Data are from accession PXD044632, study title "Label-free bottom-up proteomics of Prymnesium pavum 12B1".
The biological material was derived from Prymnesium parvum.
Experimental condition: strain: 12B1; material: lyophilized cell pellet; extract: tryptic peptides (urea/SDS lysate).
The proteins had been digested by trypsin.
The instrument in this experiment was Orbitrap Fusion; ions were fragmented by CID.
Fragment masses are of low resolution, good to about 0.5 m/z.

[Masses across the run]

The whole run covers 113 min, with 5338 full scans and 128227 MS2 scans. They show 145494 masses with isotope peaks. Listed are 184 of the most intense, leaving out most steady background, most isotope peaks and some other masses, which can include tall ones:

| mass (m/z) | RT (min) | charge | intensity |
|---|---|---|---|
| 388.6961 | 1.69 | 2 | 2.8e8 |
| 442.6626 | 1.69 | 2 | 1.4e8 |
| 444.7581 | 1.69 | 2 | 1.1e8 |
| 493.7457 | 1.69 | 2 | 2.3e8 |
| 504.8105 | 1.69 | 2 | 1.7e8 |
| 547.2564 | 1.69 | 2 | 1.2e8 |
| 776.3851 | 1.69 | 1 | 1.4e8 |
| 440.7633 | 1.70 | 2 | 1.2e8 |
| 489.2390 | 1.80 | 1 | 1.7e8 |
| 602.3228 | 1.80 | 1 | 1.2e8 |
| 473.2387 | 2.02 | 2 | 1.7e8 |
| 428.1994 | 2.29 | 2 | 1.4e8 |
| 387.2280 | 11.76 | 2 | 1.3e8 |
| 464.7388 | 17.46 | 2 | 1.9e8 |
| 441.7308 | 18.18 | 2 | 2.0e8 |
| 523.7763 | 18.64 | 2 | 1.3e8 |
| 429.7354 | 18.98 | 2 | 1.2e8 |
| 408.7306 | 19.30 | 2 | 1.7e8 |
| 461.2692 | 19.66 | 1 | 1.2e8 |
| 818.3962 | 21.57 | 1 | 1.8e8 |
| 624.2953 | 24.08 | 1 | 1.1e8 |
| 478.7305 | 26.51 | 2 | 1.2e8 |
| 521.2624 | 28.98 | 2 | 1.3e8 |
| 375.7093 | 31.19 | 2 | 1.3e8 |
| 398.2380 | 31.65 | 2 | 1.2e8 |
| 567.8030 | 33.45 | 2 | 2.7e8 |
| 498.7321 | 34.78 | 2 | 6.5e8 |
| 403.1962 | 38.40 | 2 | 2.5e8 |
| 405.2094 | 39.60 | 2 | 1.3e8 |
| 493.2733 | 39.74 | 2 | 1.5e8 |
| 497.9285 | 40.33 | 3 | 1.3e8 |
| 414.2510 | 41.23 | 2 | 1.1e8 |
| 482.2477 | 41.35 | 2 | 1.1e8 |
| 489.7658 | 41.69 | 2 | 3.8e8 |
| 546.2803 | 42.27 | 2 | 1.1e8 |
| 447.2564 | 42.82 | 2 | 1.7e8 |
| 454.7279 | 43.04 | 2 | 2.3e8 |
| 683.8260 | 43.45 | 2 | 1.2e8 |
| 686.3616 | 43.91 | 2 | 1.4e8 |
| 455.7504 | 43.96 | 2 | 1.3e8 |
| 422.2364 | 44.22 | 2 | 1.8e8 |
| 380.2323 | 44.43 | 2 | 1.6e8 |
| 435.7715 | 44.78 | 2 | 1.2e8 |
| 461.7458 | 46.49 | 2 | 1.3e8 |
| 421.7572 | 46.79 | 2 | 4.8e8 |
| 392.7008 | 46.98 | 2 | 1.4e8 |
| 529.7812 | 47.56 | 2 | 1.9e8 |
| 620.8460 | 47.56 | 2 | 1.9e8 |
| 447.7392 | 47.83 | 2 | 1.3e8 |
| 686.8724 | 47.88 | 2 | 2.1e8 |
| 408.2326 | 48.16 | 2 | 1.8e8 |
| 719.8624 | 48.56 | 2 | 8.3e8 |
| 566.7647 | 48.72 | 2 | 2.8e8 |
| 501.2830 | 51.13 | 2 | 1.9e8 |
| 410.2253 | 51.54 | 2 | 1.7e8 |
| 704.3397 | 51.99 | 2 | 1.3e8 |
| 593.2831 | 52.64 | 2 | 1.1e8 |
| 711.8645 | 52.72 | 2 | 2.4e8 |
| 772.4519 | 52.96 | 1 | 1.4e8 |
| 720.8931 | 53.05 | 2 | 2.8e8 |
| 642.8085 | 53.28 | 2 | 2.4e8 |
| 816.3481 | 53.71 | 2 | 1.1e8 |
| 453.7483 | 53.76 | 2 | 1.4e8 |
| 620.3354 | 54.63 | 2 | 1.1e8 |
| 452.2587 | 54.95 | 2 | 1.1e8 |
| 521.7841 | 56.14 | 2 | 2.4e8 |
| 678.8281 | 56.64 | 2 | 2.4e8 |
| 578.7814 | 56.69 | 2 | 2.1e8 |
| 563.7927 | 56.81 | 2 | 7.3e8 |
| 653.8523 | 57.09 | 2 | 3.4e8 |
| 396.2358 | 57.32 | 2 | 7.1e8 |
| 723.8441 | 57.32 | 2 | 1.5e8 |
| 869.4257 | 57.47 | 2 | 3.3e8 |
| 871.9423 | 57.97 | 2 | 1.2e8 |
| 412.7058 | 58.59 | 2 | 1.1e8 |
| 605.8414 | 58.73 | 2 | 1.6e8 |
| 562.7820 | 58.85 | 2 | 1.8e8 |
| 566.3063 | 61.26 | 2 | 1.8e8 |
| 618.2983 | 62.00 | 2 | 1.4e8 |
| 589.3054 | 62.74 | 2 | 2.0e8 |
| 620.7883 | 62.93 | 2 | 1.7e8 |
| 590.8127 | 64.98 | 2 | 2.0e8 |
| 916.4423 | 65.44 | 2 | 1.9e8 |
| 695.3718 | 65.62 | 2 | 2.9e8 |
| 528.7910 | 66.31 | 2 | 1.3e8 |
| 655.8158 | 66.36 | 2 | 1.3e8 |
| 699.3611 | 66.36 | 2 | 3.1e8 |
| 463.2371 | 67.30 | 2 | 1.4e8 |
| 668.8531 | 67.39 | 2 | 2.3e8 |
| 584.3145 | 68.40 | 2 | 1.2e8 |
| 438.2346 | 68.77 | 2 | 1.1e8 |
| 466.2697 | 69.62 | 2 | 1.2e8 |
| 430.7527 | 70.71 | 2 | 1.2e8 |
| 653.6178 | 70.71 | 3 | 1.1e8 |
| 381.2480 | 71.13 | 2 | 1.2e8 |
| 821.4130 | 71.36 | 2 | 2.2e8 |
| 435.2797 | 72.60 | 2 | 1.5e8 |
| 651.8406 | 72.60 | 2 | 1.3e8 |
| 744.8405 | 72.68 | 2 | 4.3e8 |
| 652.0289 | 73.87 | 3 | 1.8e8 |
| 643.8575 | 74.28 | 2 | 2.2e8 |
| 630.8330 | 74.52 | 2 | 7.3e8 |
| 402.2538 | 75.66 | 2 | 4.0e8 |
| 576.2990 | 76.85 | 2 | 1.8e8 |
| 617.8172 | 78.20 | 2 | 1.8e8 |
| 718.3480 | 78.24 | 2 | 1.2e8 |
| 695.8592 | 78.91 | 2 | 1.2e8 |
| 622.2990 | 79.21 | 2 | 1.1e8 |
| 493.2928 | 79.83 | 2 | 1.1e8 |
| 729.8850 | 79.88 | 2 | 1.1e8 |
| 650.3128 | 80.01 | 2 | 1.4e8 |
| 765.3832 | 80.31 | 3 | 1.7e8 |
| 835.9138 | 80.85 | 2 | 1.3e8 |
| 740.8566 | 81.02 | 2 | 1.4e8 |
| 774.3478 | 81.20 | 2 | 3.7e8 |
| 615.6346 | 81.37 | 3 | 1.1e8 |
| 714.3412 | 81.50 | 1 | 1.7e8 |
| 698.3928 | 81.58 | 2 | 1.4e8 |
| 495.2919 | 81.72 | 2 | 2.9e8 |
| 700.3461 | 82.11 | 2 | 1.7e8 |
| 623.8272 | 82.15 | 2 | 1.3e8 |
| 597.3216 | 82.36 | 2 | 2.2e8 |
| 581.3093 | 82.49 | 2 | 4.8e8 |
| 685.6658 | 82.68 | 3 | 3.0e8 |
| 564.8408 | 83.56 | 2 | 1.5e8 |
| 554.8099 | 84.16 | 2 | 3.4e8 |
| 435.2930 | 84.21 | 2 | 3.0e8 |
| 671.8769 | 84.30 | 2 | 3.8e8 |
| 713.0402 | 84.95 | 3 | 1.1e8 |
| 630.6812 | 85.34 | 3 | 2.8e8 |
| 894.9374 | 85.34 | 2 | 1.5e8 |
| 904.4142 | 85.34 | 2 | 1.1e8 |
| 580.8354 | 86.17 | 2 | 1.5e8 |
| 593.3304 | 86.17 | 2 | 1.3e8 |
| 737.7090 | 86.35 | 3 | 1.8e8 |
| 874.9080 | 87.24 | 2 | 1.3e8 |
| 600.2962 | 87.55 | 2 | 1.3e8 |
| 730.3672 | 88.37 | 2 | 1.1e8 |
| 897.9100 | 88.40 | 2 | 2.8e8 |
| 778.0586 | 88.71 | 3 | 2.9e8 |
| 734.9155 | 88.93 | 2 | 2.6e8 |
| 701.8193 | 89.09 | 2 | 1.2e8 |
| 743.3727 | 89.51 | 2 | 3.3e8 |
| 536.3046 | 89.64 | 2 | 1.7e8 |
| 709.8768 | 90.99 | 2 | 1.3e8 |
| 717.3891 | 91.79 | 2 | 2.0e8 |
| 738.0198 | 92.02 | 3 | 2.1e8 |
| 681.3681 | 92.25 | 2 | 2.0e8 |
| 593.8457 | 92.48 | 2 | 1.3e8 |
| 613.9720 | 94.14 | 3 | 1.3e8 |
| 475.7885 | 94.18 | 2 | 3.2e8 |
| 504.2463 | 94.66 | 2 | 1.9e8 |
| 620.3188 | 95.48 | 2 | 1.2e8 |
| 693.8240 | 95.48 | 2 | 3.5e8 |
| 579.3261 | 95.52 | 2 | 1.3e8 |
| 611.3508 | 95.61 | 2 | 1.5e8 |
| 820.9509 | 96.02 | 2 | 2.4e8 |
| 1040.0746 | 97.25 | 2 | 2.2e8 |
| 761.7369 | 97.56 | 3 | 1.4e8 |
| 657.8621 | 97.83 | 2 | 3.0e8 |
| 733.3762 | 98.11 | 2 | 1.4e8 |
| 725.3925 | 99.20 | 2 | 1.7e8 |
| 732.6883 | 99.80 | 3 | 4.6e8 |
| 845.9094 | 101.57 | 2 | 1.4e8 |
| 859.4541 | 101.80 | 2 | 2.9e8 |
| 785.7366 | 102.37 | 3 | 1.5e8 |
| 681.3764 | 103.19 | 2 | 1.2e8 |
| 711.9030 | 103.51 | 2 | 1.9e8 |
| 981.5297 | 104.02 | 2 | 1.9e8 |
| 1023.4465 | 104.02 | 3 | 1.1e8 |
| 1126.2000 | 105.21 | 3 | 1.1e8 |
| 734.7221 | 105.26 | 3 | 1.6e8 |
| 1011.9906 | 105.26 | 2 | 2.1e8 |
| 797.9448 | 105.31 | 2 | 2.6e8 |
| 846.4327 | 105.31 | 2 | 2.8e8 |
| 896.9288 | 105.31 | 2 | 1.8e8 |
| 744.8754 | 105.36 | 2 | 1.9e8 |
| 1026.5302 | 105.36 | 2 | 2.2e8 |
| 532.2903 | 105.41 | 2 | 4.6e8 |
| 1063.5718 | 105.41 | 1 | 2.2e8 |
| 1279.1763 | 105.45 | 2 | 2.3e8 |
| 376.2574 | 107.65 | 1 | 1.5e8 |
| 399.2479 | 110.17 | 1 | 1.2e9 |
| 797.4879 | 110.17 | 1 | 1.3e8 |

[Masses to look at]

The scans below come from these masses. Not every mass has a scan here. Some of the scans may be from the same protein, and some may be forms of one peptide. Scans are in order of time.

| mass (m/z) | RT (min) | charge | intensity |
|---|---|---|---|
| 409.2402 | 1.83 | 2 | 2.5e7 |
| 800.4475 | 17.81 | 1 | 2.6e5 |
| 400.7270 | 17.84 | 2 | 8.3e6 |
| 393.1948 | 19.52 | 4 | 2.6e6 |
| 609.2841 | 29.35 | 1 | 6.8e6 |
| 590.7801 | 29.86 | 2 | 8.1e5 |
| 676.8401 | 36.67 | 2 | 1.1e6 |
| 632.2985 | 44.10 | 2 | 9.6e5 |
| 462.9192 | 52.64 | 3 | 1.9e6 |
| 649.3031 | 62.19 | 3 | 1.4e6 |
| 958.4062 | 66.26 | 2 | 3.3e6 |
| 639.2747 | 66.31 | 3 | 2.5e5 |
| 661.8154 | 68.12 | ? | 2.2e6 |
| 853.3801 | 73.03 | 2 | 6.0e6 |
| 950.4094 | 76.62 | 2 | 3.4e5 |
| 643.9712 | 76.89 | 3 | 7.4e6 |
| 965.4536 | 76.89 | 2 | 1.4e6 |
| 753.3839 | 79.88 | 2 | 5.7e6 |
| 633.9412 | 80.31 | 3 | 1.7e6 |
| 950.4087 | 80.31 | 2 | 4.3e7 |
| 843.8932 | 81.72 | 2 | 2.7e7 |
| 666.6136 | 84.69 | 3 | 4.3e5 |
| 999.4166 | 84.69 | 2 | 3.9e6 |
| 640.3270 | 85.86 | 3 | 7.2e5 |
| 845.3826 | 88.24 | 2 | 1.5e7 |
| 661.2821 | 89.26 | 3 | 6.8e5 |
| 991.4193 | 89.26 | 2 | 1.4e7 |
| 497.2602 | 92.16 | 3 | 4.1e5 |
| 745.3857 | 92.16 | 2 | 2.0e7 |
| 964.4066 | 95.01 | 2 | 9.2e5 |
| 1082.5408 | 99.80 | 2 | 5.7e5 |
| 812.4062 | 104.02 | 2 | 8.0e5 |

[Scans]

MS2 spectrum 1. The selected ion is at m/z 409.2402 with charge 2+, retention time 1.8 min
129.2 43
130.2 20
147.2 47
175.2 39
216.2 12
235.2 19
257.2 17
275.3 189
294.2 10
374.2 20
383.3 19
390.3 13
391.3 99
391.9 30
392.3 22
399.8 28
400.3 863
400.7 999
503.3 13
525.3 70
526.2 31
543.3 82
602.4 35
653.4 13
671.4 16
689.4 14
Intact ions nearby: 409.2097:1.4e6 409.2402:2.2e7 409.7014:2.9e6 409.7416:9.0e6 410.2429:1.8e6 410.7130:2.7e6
ID: QSVIDKK (confidence 0.99)
Protein: phosphopyruvate hydratase (AB1Y20_011702, A0AB34IJ96)
Fragment annotation:
147.2	y_1
275.3	y_2
602.4	y_5
543.3	b_5
129.2	y_1-H2O
257.2	y_2-H2O
525.3	b_5-H2O
653.4	b_6-H2O
400.3	p-H2O++

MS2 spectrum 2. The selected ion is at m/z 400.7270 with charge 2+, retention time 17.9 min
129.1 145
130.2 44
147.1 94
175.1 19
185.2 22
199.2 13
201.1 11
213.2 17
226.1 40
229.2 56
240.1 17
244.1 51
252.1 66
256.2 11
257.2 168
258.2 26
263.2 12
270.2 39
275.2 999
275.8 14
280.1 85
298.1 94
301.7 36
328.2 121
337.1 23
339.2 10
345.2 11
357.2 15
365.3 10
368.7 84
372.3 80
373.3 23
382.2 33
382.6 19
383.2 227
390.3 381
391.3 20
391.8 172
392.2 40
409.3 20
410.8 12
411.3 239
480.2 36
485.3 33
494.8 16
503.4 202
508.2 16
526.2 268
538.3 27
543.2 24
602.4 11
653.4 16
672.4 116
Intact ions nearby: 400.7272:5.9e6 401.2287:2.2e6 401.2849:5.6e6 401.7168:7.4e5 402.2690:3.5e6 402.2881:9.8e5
Against scan 1, the neutral mass is about 17.03 Da lighter. Shared peaks include scan 1's y_1 and y_2. Moved by the same mass: scan 1's b_5 to 526.2.
ID: [-17.0265]-QSVIDKK (confidence 0.99)
Protein: phosphopyruvate hydratase (AB1Y20_011702, A0AB34IJ96)
Fragment annotation:
147.1	y_1
275.2	y_2
390.3	y_3
503.4	y_4
252.1	y_4++
301.7	y_5++
298.1	b_3
411.3	b_4
526.2	b_5
129.1	y_1-H2O
257.2	y_2-H2O
372.3	y_3-H2O
485.3	y_4-H2O
672.4	y_6-NH3
280.1	b_3-H2O
270.2	a_3
383.2	a_4
391.8	p-H2O++
391.3	y_3 13C

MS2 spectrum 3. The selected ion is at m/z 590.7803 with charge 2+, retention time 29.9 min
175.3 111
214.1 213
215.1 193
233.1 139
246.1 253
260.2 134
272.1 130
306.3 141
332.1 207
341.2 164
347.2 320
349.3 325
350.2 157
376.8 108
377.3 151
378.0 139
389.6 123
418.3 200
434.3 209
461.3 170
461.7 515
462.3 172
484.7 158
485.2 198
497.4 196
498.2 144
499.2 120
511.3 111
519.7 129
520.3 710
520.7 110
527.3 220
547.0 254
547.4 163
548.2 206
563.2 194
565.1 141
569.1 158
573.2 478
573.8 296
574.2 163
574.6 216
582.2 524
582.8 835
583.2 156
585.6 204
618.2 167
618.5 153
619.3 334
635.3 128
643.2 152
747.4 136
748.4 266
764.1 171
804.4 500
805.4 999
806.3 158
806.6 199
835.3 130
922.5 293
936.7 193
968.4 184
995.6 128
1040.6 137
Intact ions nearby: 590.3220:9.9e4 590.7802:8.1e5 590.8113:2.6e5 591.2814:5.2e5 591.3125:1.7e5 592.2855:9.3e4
ID: AAAYGEAEATAR (confidence 0.99)
Protein: Bifunctional lysine-specific demethylase and histidyl-hydroxylase (AB1Y20_006963, A0AB34J279)
Fragment annotation:
246.1	y_2
347.2	y_3
418.3	y_4
547.4	y_5
618.2	y_6
747.4	y_7
804.4	y_8
214.1	b_3
377.3	b_4
434.3	b_5
563.2	b_6
349.3	a_4
582.2	p-H2O++
582.8	p-NH3++

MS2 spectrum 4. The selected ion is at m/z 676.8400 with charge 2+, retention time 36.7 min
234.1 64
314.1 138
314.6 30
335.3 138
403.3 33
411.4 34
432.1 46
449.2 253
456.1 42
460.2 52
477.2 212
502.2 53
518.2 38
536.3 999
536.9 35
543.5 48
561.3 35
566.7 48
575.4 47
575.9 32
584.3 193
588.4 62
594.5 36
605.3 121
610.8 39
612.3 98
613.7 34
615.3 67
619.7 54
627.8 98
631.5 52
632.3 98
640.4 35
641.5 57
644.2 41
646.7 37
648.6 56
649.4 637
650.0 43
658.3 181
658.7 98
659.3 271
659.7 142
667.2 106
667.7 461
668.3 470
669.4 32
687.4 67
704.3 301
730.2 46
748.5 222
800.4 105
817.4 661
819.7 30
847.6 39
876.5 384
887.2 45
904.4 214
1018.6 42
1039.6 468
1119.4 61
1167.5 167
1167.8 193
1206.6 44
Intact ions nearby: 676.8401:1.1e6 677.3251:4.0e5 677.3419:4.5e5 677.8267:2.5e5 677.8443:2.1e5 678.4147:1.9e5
ID: GQQYQVISNTSK (confidence 0.99)
Protein: Coiled-coil domain-containing protein 86 (AB1Y20_012149, A0AB34IMQ9)
Fragment annotation:
234.1	y_2
335.3	y_3
449.2	y_4
536.3	y_5
649.4	y_6
748.5	y_7
876.5	y_8
1039.6	y_9
1167.8	y_10
584.3	y_10++
648.6	y_11++
314.1	b_3
477.2	b_4
605.3	b_5
704.3	b_6
817.4	b_7
904.4	b_8
1018.6	b_9
1206.6	b_11
518.2	y_5-H2O
632.3	y_6-NH3
460.2	b_4-NH3
588.4	b_5-NH3
687.4	b_6-NH3
800.4	b_7-NH3
667.7	p-H2O++

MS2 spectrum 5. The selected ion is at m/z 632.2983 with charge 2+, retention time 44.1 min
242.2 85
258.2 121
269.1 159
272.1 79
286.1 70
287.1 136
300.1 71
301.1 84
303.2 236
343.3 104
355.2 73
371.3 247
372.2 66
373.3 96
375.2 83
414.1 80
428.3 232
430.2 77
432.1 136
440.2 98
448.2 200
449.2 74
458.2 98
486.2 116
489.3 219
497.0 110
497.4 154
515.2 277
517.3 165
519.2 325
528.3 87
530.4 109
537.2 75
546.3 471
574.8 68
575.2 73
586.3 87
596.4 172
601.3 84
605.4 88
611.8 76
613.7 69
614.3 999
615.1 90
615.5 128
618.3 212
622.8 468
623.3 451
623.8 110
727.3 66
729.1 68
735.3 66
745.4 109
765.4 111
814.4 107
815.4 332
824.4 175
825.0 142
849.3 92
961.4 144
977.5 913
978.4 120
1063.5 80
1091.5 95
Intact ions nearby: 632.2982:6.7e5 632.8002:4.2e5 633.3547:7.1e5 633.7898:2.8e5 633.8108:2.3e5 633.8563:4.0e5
ID: ATNPDFVTDQR (confidence 0.99)
Protein: Uncharacterized protein (AB1Y20_022588, A0AB34JJ98)
Fragment annotation:
303.2	y_2
519.2	y_4
618.3	y_5
765.4	y_6
977.5	y_8
489.3	y_8++
1091.5	y_9
546.3	y_9++
287.1	b_3
745.4	b_7
961.4	b_9
286.1	y_2-NH3
601.3	y_5-NH3
269.1	b_3-H2O
727.3	b_7-H2O
622.8	p-H2O++
978.4	y_8 13C

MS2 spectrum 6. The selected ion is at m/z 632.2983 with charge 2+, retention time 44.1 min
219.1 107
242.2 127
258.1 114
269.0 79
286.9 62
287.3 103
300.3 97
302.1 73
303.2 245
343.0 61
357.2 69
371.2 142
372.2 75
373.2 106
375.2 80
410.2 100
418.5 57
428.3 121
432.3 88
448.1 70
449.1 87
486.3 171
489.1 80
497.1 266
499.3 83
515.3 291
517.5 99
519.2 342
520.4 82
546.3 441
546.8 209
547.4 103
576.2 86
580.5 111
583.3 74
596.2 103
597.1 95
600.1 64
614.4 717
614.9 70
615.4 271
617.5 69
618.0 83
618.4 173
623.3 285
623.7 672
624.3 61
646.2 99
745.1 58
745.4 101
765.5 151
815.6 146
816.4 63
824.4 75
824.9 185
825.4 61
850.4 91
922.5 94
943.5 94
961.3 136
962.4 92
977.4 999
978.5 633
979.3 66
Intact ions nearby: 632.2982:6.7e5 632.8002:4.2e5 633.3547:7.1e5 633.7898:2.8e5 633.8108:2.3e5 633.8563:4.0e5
Same precursor as scan 5 and at about the same time. The peaks in common include scan 5's b_7, b_9, y_2, y_4, y_5, y_6, y_8 and y_9++.
ID: ATNPDFVTDQR (confidence 0.99)
Protein: Uncharacterized protein (AB1Y20_022588, A0AB34JJ98)
Fragment annotation:
303.2	y_2
519.2	y_4
618.4	y_5
765.5	y_6
977.4	y_8
546.3	y_9++
499.3	b_5
646.2	b_6
745.4	b_7
961.3	b_9
269.0	b_3-H2O
943.5	b_9-H2O
623.7	p-H2O++
520.4	y_4 13C
962.4	b_9 13C
978.5	y_8 13C

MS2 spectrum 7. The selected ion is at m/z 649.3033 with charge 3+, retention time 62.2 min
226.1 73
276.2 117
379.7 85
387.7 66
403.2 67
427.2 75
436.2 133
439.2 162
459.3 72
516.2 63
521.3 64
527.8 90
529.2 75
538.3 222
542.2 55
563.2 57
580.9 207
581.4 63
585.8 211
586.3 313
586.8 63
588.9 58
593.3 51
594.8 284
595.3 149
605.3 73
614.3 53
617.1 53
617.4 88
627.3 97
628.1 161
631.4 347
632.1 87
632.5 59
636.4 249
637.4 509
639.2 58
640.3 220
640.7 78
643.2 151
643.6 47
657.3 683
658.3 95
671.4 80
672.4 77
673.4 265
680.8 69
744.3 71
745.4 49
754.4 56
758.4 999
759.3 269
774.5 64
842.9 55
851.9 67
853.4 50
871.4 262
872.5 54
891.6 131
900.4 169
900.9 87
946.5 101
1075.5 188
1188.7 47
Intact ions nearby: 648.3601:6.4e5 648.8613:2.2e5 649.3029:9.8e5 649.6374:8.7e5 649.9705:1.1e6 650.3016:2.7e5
ID: DKSQTITGDELTAM[+15.9949]YEK (confidence 0.99)
Protein: phosphopyruvate hydratase (AB1Y20_011702, A0AB34IJ96)
Fragment annotation:
276.2	y_2
439.2	y_3
586.3	y_4
657.3	y_5
758.4	y_6
379.7	y_6++
871.4	y_7
436.2	y_7++
637.4	y_11++
744.3	y_13++
851.9	y_15++
459.3	b_4
673.4	b_6
774.5	b_7
387.7	b_7++
946.5	b_9
1075.5	b_10
538.3	b_10++
1188.7	b_11
594.8	b_11++
680.8	b_13++
754.4	b_14++
900.4	b_16++
639.2	y_5-H2O
640.3	y_5-NH3
853.4	y_7-H2O
842.9	y_15-H2O++
226.1	b_2-H2O
542.2	b_5-H2O
585.8	b_11-H2O++
636.4	b_12-H2O++
891.6	b_16-H2O++
658.3	y_5 13C
759.3	y_6 13C
872.5	y_7 13C

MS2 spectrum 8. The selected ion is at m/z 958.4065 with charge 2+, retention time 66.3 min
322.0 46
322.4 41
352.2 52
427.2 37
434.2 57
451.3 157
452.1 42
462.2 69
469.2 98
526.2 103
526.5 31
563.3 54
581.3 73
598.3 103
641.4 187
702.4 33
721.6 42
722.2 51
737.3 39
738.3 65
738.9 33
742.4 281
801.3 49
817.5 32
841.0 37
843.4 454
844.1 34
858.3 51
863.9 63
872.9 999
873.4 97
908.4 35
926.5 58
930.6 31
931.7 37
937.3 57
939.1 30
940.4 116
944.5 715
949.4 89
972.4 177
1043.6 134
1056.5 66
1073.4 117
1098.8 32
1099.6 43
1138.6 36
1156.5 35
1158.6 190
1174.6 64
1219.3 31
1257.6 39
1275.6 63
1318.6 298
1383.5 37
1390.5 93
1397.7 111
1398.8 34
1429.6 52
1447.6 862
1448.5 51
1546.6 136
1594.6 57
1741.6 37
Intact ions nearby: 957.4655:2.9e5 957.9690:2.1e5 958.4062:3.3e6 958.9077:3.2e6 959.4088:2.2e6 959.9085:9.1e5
ID: GNPTVEC[+57.0215]DVTTTDGM[+15.9949]FR (confidence 0.99)
Protein: phosphopyruvate hydratase (AB1Y20_011702, A0AB34IJ96)
Fragment annotation:
526.2	y_4
641.4	y_5
742.4	y_6
843.4	y_7
944.5	y_8
1043.6	y_9
1158.6	y_10
1318.6	y_11
1447.6	y_12
1546.6	y_13
872.9	y_15++
598.3	b_6
873.4	b_8
972.4	b_9
1073.4	b_10
1174.6	b_11
1275.6	b_12
1390.5	b_13
1594.6	b_15
1741.6	b_16
926.5	y_8-H2O
863.9	y_15-H2O++
352.2	b_4-H2O
581.3	b_6-NH3
1056.5	b_10-NH3
1156.5	b_11-H2O
1257.6	b_12-H2O
451.3	b_5-H2O or y_3-H2O
469.2	y_3 or b_5
949.4	p-H2O++
1448.5	y_12 13C

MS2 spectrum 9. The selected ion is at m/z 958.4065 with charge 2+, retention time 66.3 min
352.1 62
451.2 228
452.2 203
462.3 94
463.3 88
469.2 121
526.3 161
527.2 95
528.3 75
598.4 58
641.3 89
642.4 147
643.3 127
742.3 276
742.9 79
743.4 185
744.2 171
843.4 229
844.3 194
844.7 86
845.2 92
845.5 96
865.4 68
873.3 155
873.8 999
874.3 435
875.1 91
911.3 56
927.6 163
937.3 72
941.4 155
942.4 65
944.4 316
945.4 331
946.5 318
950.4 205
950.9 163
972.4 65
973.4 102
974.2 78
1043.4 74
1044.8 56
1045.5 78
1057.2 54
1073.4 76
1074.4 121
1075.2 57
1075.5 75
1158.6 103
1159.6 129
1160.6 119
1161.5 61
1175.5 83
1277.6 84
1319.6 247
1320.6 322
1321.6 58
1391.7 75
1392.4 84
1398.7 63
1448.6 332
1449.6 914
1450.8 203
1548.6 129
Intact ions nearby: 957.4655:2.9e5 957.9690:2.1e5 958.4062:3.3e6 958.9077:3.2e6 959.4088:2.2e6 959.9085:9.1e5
Same precursor as scan 8 and at about the same time. Shared peaks include scan 8's b_10, y_4, y_5, y_6, y_7, y_8, y_9 and y_10.
ID: GNPTVEC[+57.0215]DVTTTDGM[+15.9949]FR (confidence 0.99)
Protein: phosphopyruvate hydratase (AB1Y20_011702, A0AB34IJ96)
Fragment annotation:
526.3	y_4
641.3	y_5
742.3	y_6
843.4	y_7
944.4	y_8
1043.4	y_9
1158.6	y_10
598.4	b_6
873.3	b_8
972.4	b_9
1073.4	b_10
352.1	b_4-H2O
1045.5	a_10
451.2	b_5-H2O or y_3-H2O
469.2	y_3 or b_5

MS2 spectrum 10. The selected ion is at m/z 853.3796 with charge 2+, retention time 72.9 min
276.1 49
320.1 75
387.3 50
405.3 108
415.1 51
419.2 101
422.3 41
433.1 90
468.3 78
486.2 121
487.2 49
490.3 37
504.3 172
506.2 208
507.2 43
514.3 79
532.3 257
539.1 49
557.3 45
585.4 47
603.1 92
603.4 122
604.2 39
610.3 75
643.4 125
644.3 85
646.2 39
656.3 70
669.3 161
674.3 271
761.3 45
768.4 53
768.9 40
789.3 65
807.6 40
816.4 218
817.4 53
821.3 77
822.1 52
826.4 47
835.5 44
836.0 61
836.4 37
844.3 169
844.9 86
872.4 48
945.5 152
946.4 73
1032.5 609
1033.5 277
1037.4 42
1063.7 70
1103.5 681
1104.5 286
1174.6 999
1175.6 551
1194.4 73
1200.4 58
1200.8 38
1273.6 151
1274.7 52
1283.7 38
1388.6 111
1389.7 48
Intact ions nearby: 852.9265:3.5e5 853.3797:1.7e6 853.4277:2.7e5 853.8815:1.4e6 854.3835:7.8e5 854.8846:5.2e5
ID: IGM[+15.9949]DVAASEFYTEEK (confidence 0.99)
Protein: phosphopyruvate hydratase (AB1Y20_011702, A0AB34IJ96)
Fragment annotation:
276.1	y_2
405.3	y_3
506.2	y_4
669.3	y_5
816.4	y_6
945.5	y_7
1032.5	y_8
1103.5	y_9
1174.6	y_10
1273.6	y_11
1388.6	y_12
768.4	y_13++
433.1	b_4
532.3	b_5
603.4	b_6
674.3	b_7
761.3	b_8
1037.4	b_10
387.3	y_3-H2O
415.1	b_4-H2O
514.3	b_5-H2O
585.4	b_6-H2O
656.3	b_7-H2O
872.4	b_9-H2O
1283.7	b_12-H2O
504.3	a_5
844.3	p-H2O++
507.2	y_4 13C
817.4	y_6 13C
946.4	y_7 13C
1033.5	y_8 13C
1104.5	y_9 13C
1175.6	y_10 13C
1274.7	y_11 13C
1389.7	y_12 13C

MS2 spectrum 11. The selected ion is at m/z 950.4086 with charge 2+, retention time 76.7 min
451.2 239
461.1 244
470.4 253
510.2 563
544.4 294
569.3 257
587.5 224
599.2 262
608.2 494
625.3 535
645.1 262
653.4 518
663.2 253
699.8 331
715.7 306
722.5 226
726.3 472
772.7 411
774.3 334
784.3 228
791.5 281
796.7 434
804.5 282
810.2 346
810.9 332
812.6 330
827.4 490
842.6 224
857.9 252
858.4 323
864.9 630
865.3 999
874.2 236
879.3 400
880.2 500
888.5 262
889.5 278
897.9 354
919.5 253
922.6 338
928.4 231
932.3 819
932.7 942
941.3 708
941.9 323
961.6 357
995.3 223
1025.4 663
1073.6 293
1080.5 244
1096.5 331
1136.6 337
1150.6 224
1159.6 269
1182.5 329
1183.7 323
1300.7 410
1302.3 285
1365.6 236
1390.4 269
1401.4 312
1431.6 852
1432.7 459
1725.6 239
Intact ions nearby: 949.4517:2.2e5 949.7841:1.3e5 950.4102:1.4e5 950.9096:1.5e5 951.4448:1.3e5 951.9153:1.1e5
Against scan 8, this peptide measures about 16.00 Da lighter. Recurring here: scan 8's b_13. Moved by the same mass: that scan's b_16 to 1725.6, y_4 to 510.2, y_5 to 625.3, y_6 to 726.3, y_7 to 827.4.
ID: GNPTVEC[+57.0215]DVTTTDGMFR (confidence 0.99)
Protein: phosphopyruvate hydratase (AB1Y20_011702, A0AB34IJ96)
Fragment annotation:
510.2	y_4
625.3	y_5
726.3	y_6
827.4	y_7
928.4	y_8
1431.6	y_12
864.9	y_15++
1390.4	b_13
1725.6	b_16
451.2	b_5-H2O
941.3	p-H2O++
1432.7	y_12 13C

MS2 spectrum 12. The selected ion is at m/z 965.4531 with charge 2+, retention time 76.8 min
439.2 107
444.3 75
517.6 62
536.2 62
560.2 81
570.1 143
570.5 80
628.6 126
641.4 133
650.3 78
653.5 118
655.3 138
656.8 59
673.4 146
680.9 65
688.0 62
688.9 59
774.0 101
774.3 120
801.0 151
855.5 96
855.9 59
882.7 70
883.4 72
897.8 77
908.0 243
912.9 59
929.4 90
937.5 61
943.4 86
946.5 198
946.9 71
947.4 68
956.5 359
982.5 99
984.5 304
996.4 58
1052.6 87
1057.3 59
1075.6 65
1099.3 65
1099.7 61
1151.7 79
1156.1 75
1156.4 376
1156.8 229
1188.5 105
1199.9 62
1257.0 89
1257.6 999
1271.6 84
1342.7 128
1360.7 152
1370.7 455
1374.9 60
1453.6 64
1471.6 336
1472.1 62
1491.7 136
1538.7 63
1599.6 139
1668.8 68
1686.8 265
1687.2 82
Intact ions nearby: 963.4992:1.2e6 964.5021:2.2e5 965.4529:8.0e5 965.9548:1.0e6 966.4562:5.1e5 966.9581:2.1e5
Against scan 7, this peptide measures about 16.00 Da lighter. Recurring here: that scan's b_6, b_7, b_9, b_10, b_11, b_13++ and y_3. Shifted by that mass: that scan's y_4 to 570.1, y_5 to 641.4, y_7 to 855.5.
ID: DKSQTITGDELTAMYEK (confidence 0.99)
Protein: phosphopyruvate hydratase (AB1Y20_011702, A0AB34IJ96)
Fragment annotation:
439.2	y_3
570.1	y_4
641.4	y_5
855.5	y_7
984.5	y_8
1156.4	y_10
1257.6	y_11
1370.7	y_12
1471.6	y_13
1599.6	y_14
1686.8	y_15
908.0	y_16++
560.2	b_5
673.4	b_6
774.3	b_7
946.5	b_9
1075.6	b_10
1188.5	b_11
1360.7	b_13
680.9	b_13++
1491.7	b_14
1453.6	y_13-H2O
1668.8	y_15-H2O
655.3	b_6-H2O
929.4	b_9-NH3
1057.3	b_10-H2O
1271.6	b_12-H2O
1342.7	b_13-H2O
956.5	p-H2O++

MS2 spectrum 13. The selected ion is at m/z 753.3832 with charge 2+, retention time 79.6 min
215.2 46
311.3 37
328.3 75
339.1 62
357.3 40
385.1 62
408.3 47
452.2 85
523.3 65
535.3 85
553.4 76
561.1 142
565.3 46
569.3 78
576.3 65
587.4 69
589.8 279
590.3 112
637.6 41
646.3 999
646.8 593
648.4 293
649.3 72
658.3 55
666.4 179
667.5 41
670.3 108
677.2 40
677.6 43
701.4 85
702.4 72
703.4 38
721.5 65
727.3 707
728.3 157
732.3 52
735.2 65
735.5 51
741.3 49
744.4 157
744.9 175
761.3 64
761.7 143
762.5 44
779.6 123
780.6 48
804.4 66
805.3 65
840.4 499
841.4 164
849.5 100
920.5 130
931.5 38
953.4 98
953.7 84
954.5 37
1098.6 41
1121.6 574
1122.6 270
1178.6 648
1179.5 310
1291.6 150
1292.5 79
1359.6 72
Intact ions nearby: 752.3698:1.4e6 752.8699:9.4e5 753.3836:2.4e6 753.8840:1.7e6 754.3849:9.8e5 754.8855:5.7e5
ID: TIIGPALIGM[+15.9949]DC[+57.0215]TK (confidence 0.99)
Protein: phosphopyruvate hydratase (AB1Y20_011702, A0AB34IJ96)
Fragment annotation:
408.3	y_3
523.3	y_4
670.3	y_5
727.3	y_6
840.4	y_7
953.4	y_8
1121.6	y_10
561.1	y_10++
1178.6	y_11
589.8	y_11++
1291.6	y_12
646.3	y_12++
215.2	b_2
328.3	b_3
385.1	b_4
553.4	b_6
666.4	b_7
779.6	b_8
1098.6	b_11
1359.6	b_13
311.3	b_3-NH3
535.3	b_6-H2O
648.4	b_7-H2O
761.7	b_8-H2O
357.3	a_4
744.4	p-H2O++
649.3	b_7-H2O 13C
667.5	b_7 13C
728.3	y_6 13C
762.5	b_8-H2O 13C
780.6	b_8 13C
841.4	y_7 13C
1122.6	y_10 13C
1179.5	y_11 13C
1292.5	y_12 13C

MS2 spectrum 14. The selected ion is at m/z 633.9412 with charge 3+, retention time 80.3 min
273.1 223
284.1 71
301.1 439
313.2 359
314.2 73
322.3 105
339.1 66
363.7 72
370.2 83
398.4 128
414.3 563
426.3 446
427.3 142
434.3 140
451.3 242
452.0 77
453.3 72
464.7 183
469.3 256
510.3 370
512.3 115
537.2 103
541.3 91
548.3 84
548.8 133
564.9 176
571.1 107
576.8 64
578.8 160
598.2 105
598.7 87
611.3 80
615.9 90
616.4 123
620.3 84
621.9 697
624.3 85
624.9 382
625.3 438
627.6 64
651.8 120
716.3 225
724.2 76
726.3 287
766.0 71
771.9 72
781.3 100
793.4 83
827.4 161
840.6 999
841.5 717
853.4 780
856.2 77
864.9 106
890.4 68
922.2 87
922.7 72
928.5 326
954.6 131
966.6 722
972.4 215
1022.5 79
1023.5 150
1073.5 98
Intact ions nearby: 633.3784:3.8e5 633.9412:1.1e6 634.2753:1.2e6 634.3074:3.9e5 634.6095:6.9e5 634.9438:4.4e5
The same neutral mass as scan 11, at another charge, but 4 min later. Shared peaks include scan 11's y_4, y_5, y_6, y_7, y_8 and y_15++.
ID: GNPTVEC[+57.0215]DVTTTDGMFR (confidence 0.99)
Protein: phosphopyruvate hydratase (AB1Y20_011702, A0AB34IJ96)
Fragment annotation:
322.3	y_2
453.3	y_3
510.3	y_4
625.3	y_5
313.2	y_5++
726.3	y_6
363.7	y_6++
827.4	y_7
414.3	y_7++
928.5	y_8
464.7	y_8++
651.8	y_11++
716.3	y_12++
766.0	y_13++
864.9	y_15++
922.2	y_16++
370.2	b_4
469.3	b_5
972.4	b_9
1073.5	b_10
537.2	b_10++
724.2	b_14++
451.3	b_5-H2O
578.8	b_11-H2O++

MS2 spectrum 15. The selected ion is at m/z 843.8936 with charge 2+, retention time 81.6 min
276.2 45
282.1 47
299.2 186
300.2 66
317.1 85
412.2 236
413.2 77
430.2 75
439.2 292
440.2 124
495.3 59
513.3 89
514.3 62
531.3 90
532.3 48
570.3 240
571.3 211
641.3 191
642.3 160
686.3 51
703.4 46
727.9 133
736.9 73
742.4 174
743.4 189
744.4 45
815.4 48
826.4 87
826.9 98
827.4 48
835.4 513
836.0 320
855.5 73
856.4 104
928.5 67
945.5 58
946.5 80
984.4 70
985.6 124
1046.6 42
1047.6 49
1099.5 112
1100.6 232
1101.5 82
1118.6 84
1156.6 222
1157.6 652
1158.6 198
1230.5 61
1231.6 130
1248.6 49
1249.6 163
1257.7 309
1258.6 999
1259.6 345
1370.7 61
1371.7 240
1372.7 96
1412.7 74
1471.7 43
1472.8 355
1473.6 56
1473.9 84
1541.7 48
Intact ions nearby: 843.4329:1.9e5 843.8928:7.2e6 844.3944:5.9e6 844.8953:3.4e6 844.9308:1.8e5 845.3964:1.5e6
Compared with scan 12, the neutral mass is about 243.12 Da lighter. The peaks in common include that scan's y_3, y_5, y_7, y_8, y_10, y_11, y_12 and y_13. Moved by the same mass: scan 12's b_5 to 317.1 (b_3 here), b_6 to 430.2 (b_4 here), b_7 to 531.3 (b_5 here), b_9 to 703.4 (b_7 here), b_11 to 945.5 (b_9 here).
ID: SQTITGDELTAMYEK (confidence 0.98)
Protein: phosphopyruvate hydratase (AB1Y20_011702, A0AB34IJ96)
Fragment annotation:
276.2	y_2
439.2	y_3
641.3	y_5
742.4	y_6
855.5	y_7
984.4	y_8
1099.5	y_9
1156.6	y_10
1257.7	y_11
1370.7	y_12
1471.7	y_13
317.1	b_3
430.2	b_4
531.3	b_5
703.4	b_7
945.5	b_9
1046.6	b_10
1248.6	b_12
299.2	b_3-H2O
412.2	b_4-H2O
513.3	b_5-H2O
686.3	b_7-NH3
815.4	b_8-NH3
928.5	b_9-NH3
1100.6	b_11-NH3
1230.5	b_12-H2O
1231.6	b_12-NH3
570.3	y_4 or b_6-H2O
1101.5	b_11-NH3 13C

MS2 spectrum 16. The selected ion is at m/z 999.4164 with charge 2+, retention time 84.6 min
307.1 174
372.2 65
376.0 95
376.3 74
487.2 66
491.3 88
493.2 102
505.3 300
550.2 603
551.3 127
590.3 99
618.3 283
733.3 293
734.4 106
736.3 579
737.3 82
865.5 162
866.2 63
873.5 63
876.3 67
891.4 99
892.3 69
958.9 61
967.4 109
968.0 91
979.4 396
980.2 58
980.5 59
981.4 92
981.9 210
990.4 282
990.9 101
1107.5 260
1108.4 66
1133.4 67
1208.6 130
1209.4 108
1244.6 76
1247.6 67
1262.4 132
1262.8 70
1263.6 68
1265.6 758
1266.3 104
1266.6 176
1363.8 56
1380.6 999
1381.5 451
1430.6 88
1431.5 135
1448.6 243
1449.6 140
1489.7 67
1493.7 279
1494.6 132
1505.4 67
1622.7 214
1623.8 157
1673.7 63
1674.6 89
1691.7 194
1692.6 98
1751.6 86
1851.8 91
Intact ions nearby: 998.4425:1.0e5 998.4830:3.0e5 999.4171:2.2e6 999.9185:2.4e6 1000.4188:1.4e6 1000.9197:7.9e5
ID: M[+15.9949]VEEIDGTQNEWGWC[+57.0215]K (confidence 0.99)
Protein: phosphopyruvate hydratase (AB1Y20_011702, A0AB34IJ96)
Fragment annotation:
307.1	y_2
493.2	y_3
550.2	y_4
736.3	y_5
865.5	y_6
979.4	y_7
1107.5	y_8
1208.6	y_9
1265.6	y_10
1380.6	y_11
1493.7	y_12
1622.7	y_13
1751.6	y_14
876.3	y_14++
376.3	b_3
505.3	b_4
618.3	b_5
733.3	b_6
891.4	b_8
1133.4	b_10
1262.4	b_11
1448.6	b_12
1691.7	b_14
1851.8	b_15
1247.6	y_10-H2O
487.2	b_4-H2O
873.5	b_8-H2O
1244.6	b_11-H2O
1430.6	b_12-H2O
1431.5	b_12-NH3
1673.7	b_14-H2O
1674.6	b_14-NH3
590.3	a_5
990.4	p-H2O++
551.3	y_4 13C
734.4	b_6 13C
737.3	y_5 13C
892.3	b_8 13C
1108.4	y_8 13C
1209.4	y_9 13C
1381.5	y_11 13C
1449.6	b_12 13C
1494.6	y_12 13C
1623.8	y_13 13C
1692.6	b_14 13C

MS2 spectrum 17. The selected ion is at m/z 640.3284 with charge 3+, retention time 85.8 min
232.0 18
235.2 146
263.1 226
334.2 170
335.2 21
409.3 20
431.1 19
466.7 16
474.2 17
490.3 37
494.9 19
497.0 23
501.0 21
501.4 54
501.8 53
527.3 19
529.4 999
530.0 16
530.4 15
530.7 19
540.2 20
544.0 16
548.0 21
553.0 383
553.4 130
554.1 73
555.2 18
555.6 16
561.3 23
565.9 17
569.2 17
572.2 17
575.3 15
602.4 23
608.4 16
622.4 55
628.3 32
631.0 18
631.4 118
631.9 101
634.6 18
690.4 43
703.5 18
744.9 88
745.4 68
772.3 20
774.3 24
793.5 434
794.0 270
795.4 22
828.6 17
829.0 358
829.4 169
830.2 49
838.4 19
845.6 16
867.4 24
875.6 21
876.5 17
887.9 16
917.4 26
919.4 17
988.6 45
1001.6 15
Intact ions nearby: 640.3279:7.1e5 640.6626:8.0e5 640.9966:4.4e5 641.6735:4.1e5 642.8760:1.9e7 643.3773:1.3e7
ID: not identified

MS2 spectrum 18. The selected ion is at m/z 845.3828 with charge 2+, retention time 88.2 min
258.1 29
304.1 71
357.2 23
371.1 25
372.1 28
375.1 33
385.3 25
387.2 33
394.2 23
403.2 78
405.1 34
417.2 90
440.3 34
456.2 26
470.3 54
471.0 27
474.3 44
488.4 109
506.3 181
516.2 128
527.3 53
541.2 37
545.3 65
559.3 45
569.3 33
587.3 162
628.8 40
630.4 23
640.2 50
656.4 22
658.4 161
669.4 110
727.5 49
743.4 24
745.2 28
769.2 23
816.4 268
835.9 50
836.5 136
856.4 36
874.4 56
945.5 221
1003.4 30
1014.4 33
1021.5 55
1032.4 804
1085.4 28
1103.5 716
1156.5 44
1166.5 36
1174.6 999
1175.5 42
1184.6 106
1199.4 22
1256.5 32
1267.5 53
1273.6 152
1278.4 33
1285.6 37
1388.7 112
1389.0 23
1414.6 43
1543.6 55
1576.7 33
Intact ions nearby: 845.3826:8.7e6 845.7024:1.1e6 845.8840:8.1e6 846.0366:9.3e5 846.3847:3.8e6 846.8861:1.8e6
Relative to scan 10, the neutral mass is about 15.99 Da lighter. The peaks in common include scan 10's y_5, y_6, y_7, y_8, y_9, y_10, y_11 and y_12. Shifted by that mass: that scan's b_4 to 417.2, b_5 to 516.2, b_6 to 587.3, b_7 to 658.4, b_10 to 1021.5.
ID: IGMDVAASEFYTEEK (confidence 0.99)
Protein: phosphopyruvate hydratase (AB1Y20_011702, A0AB34IJ96)
Fragment annotation:
405.1	y_3
506.3	y_4
669.4	y_5
816.4	y_6
945.5	y_7
1032.4	y_8
1103.5	y_9
1174.6	y_10
1273.6	y_11
1388.7	y_12
1576.7	y_14
417.2	b_4
516.2	b_5
587.3	b_6
658.4	b_7
874.4	b_9
1021.5	b_10
1184.6	b_11
1285.6	b_12
1414.6	b_13
1543.6	b_14
258.1	y_2-H2O
387.2	y_3-H2O
1014.4	y_8-H2O
1256.5	y_11-NH3
569.3	b_6-H2O
727.5	b_8-H2O
856.4	b_9-H2O
1003.4	b_10-H2O
1166.5	b_11-H2O
559.3	a_6
630.4	a_7
488.4	a_5 or y_4-H2O
836.5	p-H2O++
1175.5	y_10 13C

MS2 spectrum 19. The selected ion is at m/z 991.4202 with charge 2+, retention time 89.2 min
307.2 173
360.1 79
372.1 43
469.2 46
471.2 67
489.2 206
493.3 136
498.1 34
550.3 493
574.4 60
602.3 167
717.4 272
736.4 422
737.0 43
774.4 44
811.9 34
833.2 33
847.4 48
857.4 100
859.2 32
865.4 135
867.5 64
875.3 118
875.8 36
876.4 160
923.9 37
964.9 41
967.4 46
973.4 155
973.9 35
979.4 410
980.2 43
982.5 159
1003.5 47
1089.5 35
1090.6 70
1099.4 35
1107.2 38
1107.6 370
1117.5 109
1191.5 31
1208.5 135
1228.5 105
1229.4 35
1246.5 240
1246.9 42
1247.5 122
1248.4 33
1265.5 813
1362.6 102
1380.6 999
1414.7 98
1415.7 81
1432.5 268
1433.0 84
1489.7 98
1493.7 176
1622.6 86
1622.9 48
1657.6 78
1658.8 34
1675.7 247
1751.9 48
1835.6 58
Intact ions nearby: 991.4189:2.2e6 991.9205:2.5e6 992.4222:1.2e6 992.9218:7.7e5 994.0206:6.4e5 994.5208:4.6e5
Against scan 16, the neutral mass is about 15.99 Da lighter. Recurring here: that scan's y_8, y_9, y_10, y_11, y_12, y_13, y_14 and y_14++. Shifted by that mass: that scan's b_3 to 360.1, b_4 to 489.2, b_5 to 602.3, b_6 to 717.4, b_8 to 875.3.
ID: MVEEIDGTQNEWGWC[+57.0215]K (confidence 0.99)
Protein: phosphopyruvate hydratase (AB1Y20_011702, A0AB34IJ96)
Fragment annotation:
307.2	y_2
493.3	y_3
550.3	y_4
736.4	y_5
865.4	y_6
979.4	y_7
1107.6	y_8
1208.5	y_9
1265.5	y_10
1380.6	y_11
1493.7	y_12
1622.6	y_13
811.9	y_13++
1751.9	y_14
876.4	y_14++
360.1	b_3
489.2	b_4
602.3	b_5
717.4	b_6
774.4	b_7
875.3	b_8
1003.5	b_9
1117.5	b_10
1246.5	b_11
1432.5	b_12
1489.7	b_13
1675.7	b_14
1835.6	b_15
1089.5	y_8-H2O
1090.6	y_8-NH3
1191.5	y_9-NH3
1362.6	y_11-H2O
867.5	y_14-H2O++
471.2	b_4-H2O
857.4	b_8-H2O
1099.4	b_10-H2O
1228.5	b_11-H2O
1414.7	b_12-H2O
1657.6	b_14-H2O
574.4	a_5
982.5	p-H2O++
980.2	y_7 13C
1415.7	b_12-H2O 13C

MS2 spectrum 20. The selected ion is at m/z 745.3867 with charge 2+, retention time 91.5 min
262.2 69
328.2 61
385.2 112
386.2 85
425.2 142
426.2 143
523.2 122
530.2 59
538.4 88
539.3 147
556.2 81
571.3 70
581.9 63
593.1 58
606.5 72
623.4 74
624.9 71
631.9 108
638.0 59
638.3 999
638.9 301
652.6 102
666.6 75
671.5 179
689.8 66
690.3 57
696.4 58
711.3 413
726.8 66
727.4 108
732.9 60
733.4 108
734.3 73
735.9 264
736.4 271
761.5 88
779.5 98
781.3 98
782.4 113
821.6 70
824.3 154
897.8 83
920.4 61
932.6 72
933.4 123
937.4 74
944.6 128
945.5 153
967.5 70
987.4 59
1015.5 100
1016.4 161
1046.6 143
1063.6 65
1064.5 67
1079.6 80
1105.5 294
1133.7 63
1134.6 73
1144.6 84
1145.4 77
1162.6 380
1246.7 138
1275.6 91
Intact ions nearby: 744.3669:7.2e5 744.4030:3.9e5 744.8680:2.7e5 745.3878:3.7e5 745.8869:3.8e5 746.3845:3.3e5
Against scan 13, this peptide measures about 15.99 Da lighter. Shared peaks include scan 13's b_3, b_4, b_7, b_8 and y_4. Moved by the same mass: that scan's y_6 to 711.3, y_7 to 824.3, y_8 to 937.4, y_10 to 1105.5, y_11 to 1162.6.
ID: TIIGPALIGMDC[+57.0215]TK (confidence 0.99)
Protein: phosphopyruvate hydratase (AB1Y20_011702, A0AB34IJ96)
Fragment annotation:
523.2	y_4
711.3	y_6
824.3	y_7
937.4	y_8
1105.5	y_10
1162.6	y_11
581.9	y_11++
1275.6	y_12
638.3	y_12++
328.2	b_3
385.2	b_4
666.6	b_7
779.5	b_8
967.5	b_10
920.4	y_8-NH3
1144.6	y_11-H2O
761.5	b_8-H2O
1064.5	b_11-H2O
736.4	p-H2O++

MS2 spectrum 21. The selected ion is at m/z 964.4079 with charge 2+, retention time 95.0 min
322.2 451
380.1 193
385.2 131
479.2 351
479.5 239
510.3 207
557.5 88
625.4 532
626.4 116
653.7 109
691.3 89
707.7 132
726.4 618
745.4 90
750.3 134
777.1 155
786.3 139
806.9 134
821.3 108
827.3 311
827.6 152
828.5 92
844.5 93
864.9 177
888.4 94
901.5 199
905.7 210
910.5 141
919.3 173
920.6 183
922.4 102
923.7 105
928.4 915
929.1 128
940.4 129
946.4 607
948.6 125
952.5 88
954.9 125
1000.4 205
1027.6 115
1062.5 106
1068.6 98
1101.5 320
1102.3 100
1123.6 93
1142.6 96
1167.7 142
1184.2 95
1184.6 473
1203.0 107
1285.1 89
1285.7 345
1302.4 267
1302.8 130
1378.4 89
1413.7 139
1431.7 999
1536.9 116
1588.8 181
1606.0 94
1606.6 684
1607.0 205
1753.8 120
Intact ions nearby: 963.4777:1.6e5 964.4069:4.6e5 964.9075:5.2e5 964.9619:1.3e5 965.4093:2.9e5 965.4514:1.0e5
Relative to scan 11, the neutral mass is about 28.00 Da heavier. The peaks in common include scan 11's y_4, y_5, y_6, y_7, y_8, y_12 and y_15++. Moved by the same mass: scan 11's b_16 to 1753.8.
ID: [+27.9949]-GNPTVEC[+57.0215]DVTTTDGMFR (confidence 0.90)
Protein: phosphopyruvate hydratase (AB1Y20_011702, A0AB34IJ96)
Fragment annotation:
322.2	y_2
510.3	y_4
625.4	y_5
726.4	y_6
827.3	y_7
928.4	y_8
1027.6	y_9
1142.6	y_10
1302.4	y_11
1431.7	y_12
864.9	y_15++
786.3	b_7
901.5	b_8
1000.4	b_9
1101.5	b_10
1606.6	b_15
1753.8	b_16
910.5	y_8-H2O
380.1	b_4-H2O
479.2	b_5-H2O
1184.6	b_11-H2O
1285.7	b_12-H2O
1588.8	b_15-H2O

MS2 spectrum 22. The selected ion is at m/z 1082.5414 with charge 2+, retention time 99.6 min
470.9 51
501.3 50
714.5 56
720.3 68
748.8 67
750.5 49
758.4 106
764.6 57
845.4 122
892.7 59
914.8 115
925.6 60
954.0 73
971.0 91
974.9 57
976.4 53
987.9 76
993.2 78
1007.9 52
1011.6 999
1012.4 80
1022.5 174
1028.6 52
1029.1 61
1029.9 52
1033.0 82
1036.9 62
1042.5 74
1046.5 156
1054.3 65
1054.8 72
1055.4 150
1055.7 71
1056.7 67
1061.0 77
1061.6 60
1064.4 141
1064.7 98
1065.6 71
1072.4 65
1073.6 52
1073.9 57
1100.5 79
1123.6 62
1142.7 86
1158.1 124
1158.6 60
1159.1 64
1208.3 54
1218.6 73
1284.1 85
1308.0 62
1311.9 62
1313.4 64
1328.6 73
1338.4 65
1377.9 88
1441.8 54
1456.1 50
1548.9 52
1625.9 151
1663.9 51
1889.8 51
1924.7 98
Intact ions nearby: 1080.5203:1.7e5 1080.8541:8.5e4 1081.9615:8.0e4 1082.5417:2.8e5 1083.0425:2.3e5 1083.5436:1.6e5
ID: AAPPSDPSLDLADALSAAPAASR (confidence 0.90)
Protein: Bifunctional lysine-specific demethylase and histidyl-hydroxylase (AB1Y20_006963, A0AB34J279)
Fragment annotation:
501.3	y_5
1100.5	y_12
1328.6	y_14
1441.8	y_15
1625.9	y_17
1924.7	y_20
1011.6	y_21++
1064.4	b_11
1663.9	b_18
1046.5	b_11-H2O
914.8	y_19++ or y_10

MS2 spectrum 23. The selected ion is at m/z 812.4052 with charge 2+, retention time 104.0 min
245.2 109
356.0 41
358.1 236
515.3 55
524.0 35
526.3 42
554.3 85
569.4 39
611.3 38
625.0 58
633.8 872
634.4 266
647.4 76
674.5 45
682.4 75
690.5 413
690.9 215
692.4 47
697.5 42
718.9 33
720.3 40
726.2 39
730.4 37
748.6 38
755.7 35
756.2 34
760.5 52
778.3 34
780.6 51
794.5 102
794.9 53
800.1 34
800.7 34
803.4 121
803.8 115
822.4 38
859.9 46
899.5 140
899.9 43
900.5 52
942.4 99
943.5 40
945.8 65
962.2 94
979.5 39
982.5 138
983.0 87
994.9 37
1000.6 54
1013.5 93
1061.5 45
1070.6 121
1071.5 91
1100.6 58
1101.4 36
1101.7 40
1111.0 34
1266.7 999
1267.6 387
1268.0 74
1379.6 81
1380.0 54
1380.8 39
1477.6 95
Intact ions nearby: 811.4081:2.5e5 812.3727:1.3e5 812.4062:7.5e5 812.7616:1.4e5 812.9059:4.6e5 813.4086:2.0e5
ID: MILPVGAESFTEAMK (confidence 0.99)
Protein: phosphopyruvate hydratase (AB1Y20_011702, A0AB34IJ96)
Fragment annotation:
726.2	y_6
942.4	y_8
1013.5	y_9
1070.6	y_10
1266.7	y_12
633.8	y_12++
1379.6	y_13
690.5	y_13++
245.2	b_2
358.1	b_3
554.3	b_5
611.3	b_6
682.4	b_7
1477.6	b_14
526.3	a_5
803.4	p-H2O++
943.5	y_8 13C
1071.5	y_10 13C
1267.6	y_12 13C

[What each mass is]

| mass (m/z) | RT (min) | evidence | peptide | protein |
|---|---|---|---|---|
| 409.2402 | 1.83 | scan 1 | QSVIDKK | phosphopyruvate hydratase (A0AB34IJ96) |
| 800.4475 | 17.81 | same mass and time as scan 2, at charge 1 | [-17.0265]-QSVIDKK | phosphopyruvate hydratase (A0AB34IJ96) |
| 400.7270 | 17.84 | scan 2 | [-17.0265]-QSVIDKK | phosphopyruvate hydratase (A0AB34IJ96) |
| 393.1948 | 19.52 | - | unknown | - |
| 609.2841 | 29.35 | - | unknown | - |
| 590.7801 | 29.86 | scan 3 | AAAYGEAEATAR | Bifunctional lysine-specific demethylase and histidyl-hydroxylase (A0AB34J279) |
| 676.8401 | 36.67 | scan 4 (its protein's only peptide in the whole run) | GQQYQVISNTSK | Coiled-coil domain-containing protein 86 (A0AB34IMQ9) (rests on one peptide) |
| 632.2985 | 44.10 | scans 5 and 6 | ATNPDFVTDQR | Uncharacterized protein (A0AB34JJ98) |
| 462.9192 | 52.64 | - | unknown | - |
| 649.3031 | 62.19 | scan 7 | DKSQTITGDELTAM[+15.9949]YEK | phosphopyruvate hydratase (A0AB34IJ96) |
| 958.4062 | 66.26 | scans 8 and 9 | GNPTVEC[+57.0215]DVTTTDGM[+15.9949]FR | phosphopyruvate hydratase (A0AB34IJ96) |
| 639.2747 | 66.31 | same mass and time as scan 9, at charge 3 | GNPTVEC[+57.0215]DVTTTDGM[+15.9949]FR | phosphopyruvate hydratase (A0AB34IJ96) |
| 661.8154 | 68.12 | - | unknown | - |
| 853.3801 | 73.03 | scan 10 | IGM[+15.9949]DVAASEFYTEEK | phosphopyruvate hydratase (A0AB34IJ96) |
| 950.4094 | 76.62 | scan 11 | GNPTVEC[+57.0215]DVTTTDGMFR | phosphopyruvate hydratase (A0AB34IJ96) |
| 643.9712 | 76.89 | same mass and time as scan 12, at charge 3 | DKSQTITGDELTAMYEK | phosphopyruvate hydratase (A0AB34IJ96) |
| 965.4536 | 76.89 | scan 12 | DKSQTITGDELTAMYEK | phosphopyruvate hydratase (A0AB34IJ96) |
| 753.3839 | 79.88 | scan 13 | TIIGPALIGM[+15.9949]DC[+57.0215]TK | phosphopyruvate hydratase (A0AB34IJ96) |
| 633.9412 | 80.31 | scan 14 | GNPTVEC[+57.0215]DVTTTDGMFR | phosphopyruvate hydratase (A0AB34IJ96) |
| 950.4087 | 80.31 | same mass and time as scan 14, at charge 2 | GNPTVEC[+57.0215]DVTTTDGMFR | phosphopyruvate hydratase (A0AB34IJ96) |
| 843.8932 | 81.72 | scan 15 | SQTITGDELTAMYEK | phosphopyruvate hydratase (A0AB34IJ96) |
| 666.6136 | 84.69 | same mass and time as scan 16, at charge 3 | M[+15.9949]VEEIDGTQNEWGWC[+57.0215]K | phosphopyruvate hydratase (A0AB34IJ96) |
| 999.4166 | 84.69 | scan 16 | M[+15.9949]VEEIDGTQNEWGWC[+57.0215]K | phosphopyruvate hydratase (A0AB34IJ96) |
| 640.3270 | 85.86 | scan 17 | unknown | - |
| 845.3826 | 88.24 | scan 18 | IGMDVAASEFYTEEK | phosphopyruvate hydratase (A0AB34IJ96) |
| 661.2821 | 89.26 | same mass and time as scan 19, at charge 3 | MVEEIDGTQNEWGWC[+57.0215]K | phosphopyruvate hydratase (A0AB34IJ96) |
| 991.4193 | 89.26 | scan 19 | MVEEIDGTQNEWGWC[+57.0215]K | phosphopyruvate hydratase (A0AB34IJ96) |
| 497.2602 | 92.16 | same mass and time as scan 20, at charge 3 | TIIGPALIGMDC[+57.0215]TK | phosphopyruvate hydratase (A0AB34IJ96) |
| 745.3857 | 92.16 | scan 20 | TIIGPALIGMDC[+57.0215]TK | phosphopyruvate hydratase (A0AB34IJ96) |
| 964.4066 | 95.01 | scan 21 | [+27.9949]-GNPTVEC[+57.0215]DVTTTDGMFR | phosphopyruvate hydratase (A0AB34IJ96) |
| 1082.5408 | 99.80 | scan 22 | AAPPSDPSLDLADALSAAPAASR | Bifunctional lysine-specific demethylase and histidyl-hydroxylase (A0AB34J279) |
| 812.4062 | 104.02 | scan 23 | MILPVGAESFTEAMK | phosphopyruvate hydratase (A0AB34IJ96) |

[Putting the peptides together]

- Scans 1, 2, 7, 8, 9, 10, 11, 12, 13, 14, 15, 16, 18, 19, 20, 21 and 23: 8 peptides of phosphopyruvate hydratase (AB1Y20_011702, A0AB34IJ96). These scans cover residues 16-32, 71-107, 175-189, 248-262 and 276-292 of its 449 residues.
- Scans 3 and 22: 2 peptides of Bifunctional lysine-specific demethylase and histidyl-hydroxylase (AB1Y20_006963, A0AB34J279). These scans cover residues 36-58 and 423-434 of its 491 residues.